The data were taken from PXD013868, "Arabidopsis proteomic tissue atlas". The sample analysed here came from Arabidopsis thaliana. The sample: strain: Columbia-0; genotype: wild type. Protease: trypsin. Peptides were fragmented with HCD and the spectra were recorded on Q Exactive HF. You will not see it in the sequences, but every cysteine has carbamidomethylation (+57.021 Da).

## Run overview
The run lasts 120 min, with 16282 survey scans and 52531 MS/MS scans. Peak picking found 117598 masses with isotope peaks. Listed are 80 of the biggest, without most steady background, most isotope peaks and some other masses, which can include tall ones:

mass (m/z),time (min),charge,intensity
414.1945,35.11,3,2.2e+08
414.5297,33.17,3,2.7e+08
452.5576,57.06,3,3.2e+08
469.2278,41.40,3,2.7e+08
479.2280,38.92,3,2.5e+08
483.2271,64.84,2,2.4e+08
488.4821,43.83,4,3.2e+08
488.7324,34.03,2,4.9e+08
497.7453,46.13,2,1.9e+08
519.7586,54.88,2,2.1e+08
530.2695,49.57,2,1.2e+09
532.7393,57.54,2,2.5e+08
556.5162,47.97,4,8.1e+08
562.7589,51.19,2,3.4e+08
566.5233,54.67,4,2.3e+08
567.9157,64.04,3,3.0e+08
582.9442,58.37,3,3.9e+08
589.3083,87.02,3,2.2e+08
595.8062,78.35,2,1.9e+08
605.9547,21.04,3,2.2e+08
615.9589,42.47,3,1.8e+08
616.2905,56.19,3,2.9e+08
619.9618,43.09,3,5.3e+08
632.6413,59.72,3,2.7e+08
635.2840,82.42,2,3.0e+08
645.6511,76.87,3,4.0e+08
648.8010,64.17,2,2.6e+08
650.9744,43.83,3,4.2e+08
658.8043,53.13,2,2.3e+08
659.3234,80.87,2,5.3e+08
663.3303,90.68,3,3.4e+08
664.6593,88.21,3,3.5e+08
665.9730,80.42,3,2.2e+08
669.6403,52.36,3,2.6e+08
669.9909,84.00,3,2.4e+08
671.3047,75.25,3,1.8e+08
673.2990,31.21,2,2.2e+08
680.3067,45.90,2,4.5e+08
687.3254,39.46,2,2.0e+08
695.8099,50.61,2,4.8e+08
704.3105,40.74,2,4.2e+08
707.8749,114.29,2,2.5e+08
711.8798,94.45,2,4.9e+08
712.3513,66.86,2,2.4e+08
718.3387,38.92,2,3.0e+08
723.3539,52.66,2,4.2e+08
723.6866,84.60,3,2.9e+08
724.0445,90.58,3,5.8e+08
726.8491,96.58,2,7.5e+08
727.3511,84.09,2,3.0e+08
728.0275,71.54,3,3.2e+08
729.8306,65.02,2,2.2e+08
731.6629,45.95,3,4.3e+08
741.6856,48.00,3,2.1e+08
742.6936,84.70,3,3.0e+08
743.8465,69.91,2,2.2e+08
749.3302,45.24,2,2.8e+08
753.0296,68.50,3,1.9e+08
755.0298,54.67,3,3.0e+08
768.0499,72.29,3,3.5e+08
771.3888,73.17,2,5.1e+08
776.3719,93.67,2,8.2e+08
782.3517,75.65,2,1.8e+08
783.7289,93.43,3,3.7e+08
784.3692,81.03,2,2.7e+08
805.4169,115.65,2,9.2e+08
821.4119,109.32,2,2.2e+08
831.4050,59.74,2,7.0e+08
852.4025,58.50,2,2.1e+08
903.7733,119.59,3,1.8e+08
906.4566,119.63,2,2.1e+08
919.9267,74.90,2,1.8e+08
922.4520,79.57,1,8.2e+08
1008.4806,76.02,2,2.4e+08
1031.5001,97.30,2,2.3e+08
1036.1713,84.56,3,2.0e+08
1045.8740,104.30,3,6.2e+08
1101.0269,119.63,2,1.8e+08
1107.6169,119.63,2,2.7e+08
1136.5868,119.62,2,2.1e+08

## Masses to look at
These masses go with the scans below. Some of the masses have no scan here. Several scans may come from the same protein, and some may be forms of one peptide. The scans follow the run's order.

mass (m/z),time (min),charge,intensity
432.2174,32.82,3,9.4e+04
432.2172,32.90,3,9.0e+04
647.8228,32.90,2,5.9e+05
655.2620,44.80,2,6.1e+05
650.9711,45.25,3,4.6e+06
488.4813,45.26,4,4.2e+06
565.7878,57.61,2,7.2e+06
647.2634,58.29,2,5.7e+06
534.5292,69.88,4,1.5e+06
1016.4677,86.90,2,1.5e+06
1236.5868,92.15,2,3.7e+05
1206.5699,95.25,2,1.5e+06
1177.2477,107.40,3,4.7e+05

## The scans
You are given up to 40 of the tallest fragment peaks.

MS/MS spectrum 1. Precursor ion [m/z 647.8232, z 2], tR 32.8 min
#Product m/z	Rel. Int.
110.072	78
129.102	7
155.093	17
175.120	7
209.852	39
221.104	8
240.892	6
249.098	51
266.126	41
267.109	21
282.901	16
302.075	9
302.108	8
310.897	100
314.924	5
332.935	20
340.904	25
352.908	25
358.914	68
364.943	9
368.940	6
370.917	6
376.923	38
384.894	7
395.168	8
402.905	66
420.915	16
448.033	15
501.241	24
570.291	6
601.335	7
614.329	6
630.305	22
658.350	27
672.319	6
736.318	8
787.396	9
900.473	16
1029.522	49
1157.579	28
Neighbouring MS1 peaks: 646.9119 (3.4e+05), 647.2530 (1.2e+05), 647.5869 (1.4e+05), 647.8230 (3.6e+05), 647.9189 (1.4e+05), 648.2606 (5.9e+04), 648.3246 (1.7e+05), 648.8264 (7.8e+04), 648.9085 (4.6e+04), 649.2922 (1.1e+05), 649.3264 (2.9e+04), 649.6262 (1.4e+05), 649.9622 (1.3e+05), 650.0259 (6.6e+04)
Match: HQEIEGPTVER [99%]
Peaks accounted for: 110.072 = imm. H, 175.120 = y1, 249.098 = b2-NH3, 266.126 = b2, 395.168 = b3, 570.291 = y10-H2O++, 601.335 = y5, 658.350 = y6, 787.396 = y7, 900.473 = y8, 1029.522 = y9, 1157.579 = y10

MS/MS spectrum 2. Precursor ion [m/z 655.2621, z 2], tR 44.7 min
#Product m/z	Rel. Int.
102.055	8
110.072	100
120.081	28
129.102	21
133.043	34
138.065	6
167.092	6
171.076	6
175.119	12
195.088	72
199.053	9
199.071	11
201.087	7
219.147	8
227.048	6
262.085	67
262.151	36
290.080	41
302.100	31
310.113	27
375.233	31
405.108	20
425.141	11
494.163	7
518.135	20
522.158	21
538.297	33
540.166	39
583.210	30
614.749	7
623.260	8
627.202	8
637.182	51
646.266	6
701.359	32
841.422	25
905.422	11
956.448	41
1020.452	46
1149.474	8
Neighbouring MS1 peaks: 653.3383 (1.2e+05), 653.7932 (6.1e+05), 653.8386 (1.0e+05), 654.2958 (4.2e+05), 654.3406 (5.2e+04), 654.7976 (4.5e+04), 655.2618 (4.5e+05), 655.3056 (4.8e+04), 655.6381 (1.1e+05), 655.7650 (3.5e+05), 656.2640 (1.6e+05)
Match: CEDGM[+15.9949]YYISR [99%]
Peaks accounted for: 102.055 = imm. E, 133.043 = a1, 175.119 = y1, 262.085 = a2, 262.151 = y2, 290.080 = b2, 302.100 = internal-EDG, 375.233 = y3, 405.108 = b3, 538.297 = y4, 623.260 = precursor-CH4SO++, 646.266 = precursor-H2O++, 701.359 = y5, 841.422 = y7-CH4SO, 905.422 = y7, 956.448 = y8-CH4SO, 1020.452 = y8, 1149.474 = y9

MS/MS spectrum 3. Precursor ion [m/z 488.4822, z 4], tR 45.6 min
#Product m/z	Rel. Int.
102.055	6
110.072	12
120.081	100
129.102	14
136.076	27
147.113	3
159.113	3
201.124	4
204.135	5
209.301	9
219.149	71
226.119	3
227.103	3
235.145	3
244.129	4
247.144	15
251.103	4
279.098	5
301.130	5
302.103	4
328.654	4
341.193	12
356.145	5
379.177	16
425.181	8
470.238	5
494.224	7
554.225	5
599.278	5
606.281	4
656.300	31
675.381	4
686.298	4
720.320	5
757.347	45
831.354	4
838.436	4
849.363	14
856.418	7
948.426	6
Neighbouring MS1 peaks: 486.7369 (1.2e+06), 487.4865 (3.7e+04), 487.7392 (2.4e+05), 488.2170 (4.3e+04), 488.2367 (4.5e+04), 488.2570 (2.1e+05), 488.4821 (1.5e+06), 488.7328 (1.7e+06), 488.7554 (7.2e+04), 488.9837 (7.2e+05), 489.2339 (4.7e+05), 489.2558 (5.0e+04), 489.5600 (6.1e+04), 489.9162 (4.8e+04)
Match: FVYDKSPEEVTGEEHGK [99%]
Peaks accounted for: 102.055 = imm. E, 110.072 = imm. H, 120.081 = imm. F, 129.102 = y1-H2O, 136.076 = imm. Y, 147.113 = y1, 201.124 = internal-VT, 204.135 = y2, 219.149 = a2, 227.103 = internal-PE, 244.129 = internal-DK, 247.144 = b2, 251.103 = internal-YD-CO, 279.098 = internal-YD, 328.654 = y6++, 341.193 = y3, 356.145 = internal-PEE, 379.177 = y7++, 470.238 = y4, 494.224 = internal-YDKS, 599.278 = y5, 606.281 = y11++, 656.300 = y6, 757.347 = y7, 856.418 = y8

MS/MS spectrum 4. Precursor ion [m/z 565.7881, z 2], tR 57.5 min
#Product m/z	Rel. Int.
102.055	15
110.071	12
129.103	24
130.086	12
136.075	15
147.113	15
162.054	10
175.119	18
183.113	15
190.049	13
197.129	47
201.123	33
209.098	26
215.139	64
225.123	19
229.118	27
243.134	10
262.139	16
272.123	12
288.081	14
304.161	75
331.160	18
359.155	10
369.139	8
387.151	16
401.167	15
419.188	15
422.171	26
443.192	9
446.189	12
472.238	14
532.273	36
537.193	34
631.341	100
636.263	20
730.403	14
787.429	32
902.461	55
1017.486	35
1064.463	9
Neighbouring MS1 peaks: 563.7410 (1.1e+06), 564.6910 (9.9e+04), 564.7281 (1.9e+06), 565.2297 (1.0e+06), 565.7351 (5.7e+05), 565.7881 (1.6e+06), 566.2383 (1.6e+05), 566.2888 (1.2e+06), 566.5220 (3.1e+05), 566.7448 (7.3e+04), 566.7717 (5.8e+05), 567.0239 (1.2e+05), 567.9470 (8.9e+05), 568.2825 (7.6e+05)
Match: LDDGVVLDER [99%]
Peaks accounted for: 102.055 = imm. E, 175.119 = y1, 201.123 = a2, 229.118 = b2, 272.123 = internal-DGV, 288.081 = internal-DDG, 304.161 = y2, 387.151 = internal-DDGV, 401.167 = b4, 419.188 = y3, 532.273 = y4, 631.341 = y5, 730.403 = y6, 787.429 = y7, 902.461 = y8, 1017.486 = y9

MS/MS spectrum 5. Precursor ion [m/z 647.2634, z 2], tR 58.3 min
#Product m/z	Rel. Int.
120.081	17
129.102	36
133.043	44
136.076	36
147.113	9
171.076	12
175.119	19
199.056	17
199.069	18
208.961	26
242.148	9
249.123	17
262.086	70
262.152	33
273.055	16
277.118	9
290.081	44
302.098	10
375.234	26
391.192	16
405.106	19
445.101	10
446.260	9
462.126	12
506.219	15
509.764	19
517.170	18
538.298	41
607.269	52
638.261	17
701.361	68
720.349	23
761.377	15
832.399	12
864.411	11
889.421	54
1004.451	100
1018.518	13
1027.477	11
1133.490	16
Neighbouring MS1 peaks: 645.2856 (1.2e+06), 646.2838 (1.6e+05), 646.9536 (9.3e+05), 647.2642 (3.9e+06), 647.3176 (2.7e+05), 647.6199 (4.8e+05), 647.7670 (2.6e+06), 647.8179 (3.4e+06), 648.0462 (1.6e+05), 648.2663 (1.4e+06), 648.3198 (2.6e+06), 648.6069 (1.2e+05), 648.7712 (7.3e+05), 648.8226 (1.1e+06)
Against scan 2, the neutral mass is about 16.00 Da lighter. Shared peaks include that scan's b2, b3, y1, y2, y3, y4 and y5. Moved by the same mass: scan 2's y7 to 889.421, y8 to 1004.451, y9 to 1133.490.
Match: CEDGMYYISR [99%]
Peaks accounted for: 133.043 = a1, 136.076 = imm. Y, 175.119 = y1, 262.086 = a2, 262.152 = y2, 290.081 = b2, 302.098 = internal-EDG, 375.234 = y3, 405.106 = b3, 462.126 = b4, 538.298 = y4, 638.261 = precursor-H2O++, 701.361 = y5, 832.399 = y6, 889.421 = y7, 1004.451 = y8, 1133.490 = y9

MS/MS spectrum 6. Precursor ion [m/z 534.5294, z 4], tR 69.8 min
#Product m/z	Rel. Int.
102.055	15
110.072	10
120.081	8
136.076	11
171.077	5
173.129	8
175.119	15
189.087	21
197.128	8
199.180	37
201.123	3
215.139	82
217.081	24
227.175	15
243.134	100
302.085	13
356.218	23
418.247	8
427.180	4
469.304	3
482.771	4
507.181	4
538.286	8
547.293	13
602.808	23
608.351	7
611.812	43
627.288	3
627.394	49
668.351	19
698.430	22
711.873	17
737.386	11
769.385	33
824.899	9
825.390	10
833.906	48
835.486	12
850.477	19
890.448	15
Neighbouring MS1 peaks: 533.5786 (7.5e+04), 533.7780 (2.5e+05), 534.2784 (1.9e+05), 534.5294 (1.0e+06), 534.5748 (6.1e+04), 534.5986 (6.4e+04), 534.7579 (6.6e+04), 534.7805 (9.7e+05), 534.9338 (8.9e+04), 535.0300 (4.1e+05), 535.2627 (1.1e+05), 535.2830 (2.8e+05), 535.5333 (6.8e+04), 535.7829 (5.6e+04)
Match: LEIIEDSLEEEHAPLNKR [99%]
Peaks accounted for: 102.055 = imm. E, 110.072 = imm. H, 173.129 = internal-SL-CO, 175.119 = y1, 199.180 = internal-II-CO, 201.123 = internal-SL, 215.139 = a2, 227.175 = internal-II, 243.134 = b2, 356.218 = b3, 418.247 = y7++, 469.304 = b4, 482.771 = y8++, 538.286 = y9-H2O++, 547.293 = y9++, 602.808 = y10-H2O++, 611.812 = y10++, 627.394 = y5, 668.351 = y11++, 698.430 = y6, 711.873 = y12++, 769.385 = y13++, 824.899 = y14-H2O++, 825.390 = y14-NH3++, 833.906 = y14++, 835.486 = y7, 890.448 = y15++

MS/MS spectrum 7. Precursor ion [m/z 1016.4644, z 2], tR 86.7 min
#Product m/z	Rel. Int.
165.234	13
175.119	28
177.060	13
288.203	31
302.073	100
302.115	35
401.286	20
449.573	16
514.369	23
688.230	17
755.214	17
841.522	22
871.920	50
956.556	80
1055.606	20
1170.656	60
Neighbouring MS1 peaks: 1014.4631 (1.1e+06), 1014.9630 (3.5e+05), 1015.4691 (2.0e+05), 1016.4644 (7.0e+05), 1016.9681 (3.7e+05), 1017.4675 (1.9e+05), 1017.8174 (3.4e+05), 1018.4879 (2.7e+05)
Match: DSSPDDNMDVDAQQLILR [99%]
Peaks accounted for: 175.119 = y1, 288.203 = y2, 401.286 = y3, 514.369 = y4, 841.522 = y7, 871.920 = y15++, 956.556 = y8, 1055.606 = y9, 1170.656 = y10

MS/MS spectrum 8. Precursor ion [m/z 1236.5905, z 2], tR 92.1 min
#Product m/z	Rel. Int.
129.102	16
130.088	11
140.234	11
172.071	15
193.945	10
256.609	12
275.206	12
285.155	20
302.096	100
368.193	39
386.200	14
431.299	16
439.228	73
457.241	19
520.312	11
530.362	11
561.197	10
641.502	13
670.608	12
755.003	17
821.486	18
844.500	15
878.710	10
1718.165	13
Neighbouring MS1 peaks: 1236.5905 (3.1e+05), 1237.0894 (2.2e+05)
Match: [+43.0058]-QLTAFGSDDGTVWDDGAYVGVKK [40%]; another sequence or form [60%]
Peaks accounted for: 129.102 = y1-H2O, 130.088 = y1-NH3, 172.071 = b1, 275.206 = y2, 285.155 = b2, 368.193 = b3-H2O, 386.200 = b3, 431.299 = y4, 439.228 = b4-H2O, 457.241 = b4, 530.362 = y5, 821.486 = y8

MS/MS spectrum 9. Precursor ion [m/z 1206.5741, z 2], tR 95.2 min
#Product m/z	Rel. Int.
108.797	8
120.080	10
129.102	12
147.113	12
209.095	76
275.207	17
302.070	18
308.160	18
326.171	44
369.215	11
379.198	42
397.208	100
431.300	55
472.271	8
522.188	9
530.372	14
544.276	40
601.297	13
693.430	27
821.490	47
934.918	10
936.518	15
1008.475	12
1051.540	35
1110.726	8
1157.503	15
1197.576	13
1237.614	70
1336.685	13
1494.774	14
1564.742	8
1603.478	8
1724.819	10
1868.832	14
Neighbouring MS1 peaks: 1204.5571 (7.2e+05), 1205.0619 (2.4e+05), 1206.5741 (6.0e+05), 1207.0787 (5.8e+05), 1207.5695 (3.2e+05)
Match: [-17.0265]-QLTAFGSDDGTVWDDGAYVGVKK [99%]
Peaks accounted for: 120.080 = imm. F, 129.102 = y1-H2O, 147.113 = y1, 275.207 = y2, 308.160 = b3-H2O, 326.171 = b3, 369.215 = a4, 379.198 = b4-H2O, 397.208 = b4, 431.300 = y4, 530.372 = y5, 544.276 = b5, 601.297 = b6, 693.430 = y6, 821.490 = y8, 936.518 = y9, 1008.475 = y19++, 1051.540 = y10, 1157.503 = b12-H2O, 1197.576 = precursor-H2O++, 1237.614 = y11, 1336.685 = y12, 1494.774 = y14, 1724.819 = y16

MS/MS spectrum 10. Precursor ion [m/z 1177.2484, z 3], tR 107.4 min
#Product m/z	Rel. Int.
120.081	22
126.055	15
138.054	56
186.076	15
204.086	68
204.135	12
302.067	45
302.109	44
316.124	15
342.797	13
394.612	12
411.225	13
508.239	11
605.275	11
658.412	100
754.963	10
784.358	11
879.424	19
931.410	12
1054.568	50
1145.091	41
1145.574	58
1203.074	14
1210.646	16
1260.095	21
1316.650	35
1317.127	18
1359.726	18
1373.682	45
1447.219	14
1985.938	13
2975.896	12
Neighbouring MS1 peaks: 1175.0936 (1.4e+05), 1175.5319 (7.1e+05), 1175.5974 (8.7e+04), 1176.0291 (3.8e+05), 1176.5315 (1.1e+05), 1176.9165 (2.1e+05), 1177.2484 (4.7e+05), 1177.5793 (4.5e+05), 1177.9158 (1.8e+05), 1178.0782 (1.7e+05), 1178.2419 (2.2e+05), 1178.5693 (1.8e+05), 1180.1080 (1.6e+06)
Match: AETSFTFILDDPAGN[+0.9840]SFIENPHAPSPDPSLTIK [40%]; AETSFTFILDDPAGNSFIEN[+0.9840]PHAPSPDPSLTIK [35%]; AETSFTFILDDPAGNSFIENPHAPSPDPSLTIK picked at isotope +1 [10%]
Fragments explained for the leading candidate: 120.081 = imm. F, 658.412 = y6, 784.358 = b7, 879.424 = b8-H2O, 1054.568 = y10, 1145.574 = y22++, 1317.127 = y25++, 1359.726 = y13, 1373.682 = y26++, 1447.219 = y27++

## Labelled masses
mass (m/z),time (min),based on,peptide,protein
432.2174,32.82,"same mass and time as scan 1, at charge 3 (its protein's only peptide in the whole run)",HQEIEGPTVER,T2E22.4 (rests on one peptide)
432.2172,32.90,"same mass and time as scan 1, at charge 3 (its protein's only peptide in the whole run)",HQEIEGPTVER,T2E22.4 (rests on one peptide)
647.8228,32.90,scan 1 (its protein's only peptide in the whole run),HQEIEGPTVER,T2E22.4 (rests on one peptide)
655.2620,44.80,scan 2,CEDGM[+15.9949]YYISR,Ubiquitin carboxyl-terminal hydrolase 26 (A0A7G2ESJ4)
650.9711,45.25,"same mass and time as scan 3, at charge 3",FVYDKSPEEVTGEEHGK,PBP1 (or a close relative)
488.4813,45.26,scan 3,FVYDKSPEEVTGEEHGK,PBP1 (or a close relative)
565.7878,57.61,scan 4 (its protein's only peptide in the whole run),LDDGVVLDER,DET1 (rests on one peptide)
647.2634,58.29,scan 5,CEDGMYYISR,Ubiquitin carboxyl-terminal hydrolase 26 (A0A7G2ESJ4)
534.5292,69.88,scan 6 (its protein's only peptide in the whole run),LEIIEDSLEEEHAPLNKR,a variant or close relative of TRF2/HOY1 PH-like domain-containing protein (A0A178V6Z0) (rests on one peptide)
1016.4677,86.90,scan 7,DSSPDDNMDVDAQQLILR,Ubiquitin carboxyl-terminal hydrolase 26 (A0A7G2ESJ4)
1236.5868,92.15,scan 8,[+43.0058]-QLTAFGSDDGTVWDDGAYVGVKK (only a guess),"PBP1, if the peptide is right"
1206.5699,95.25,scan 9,[-17.0265]-QLTAFGSDDGTVWDDGAYVGVKK,PBP1
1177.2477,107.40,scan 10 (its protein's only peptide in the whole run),AETSFTFILDDPAGN[+0.9840]SFIENPHAPSPDPSLTIK (uncertain),hypothetical protein (A0A7G2FCY5) (rests on one peptide)

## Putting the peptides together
- Scans 2, 5 and 7: 2 peptides of Ubiquitin carboxyl-terminal hydrolase 26 (AT9943_LOCUS13164, A0A7G2ESJ4). These scans cover residues 1222-1231 and 1471-1488 of its 1658 residues.
- Scans 3 and 9: 2 peptides of PYK10-binding protein 1 (PBP1, O04314). These scans cover residues 154-176 and 191-207 of its 298 residues. 1 of the peptides could also come from a close relative. Scan 8 may belong here too.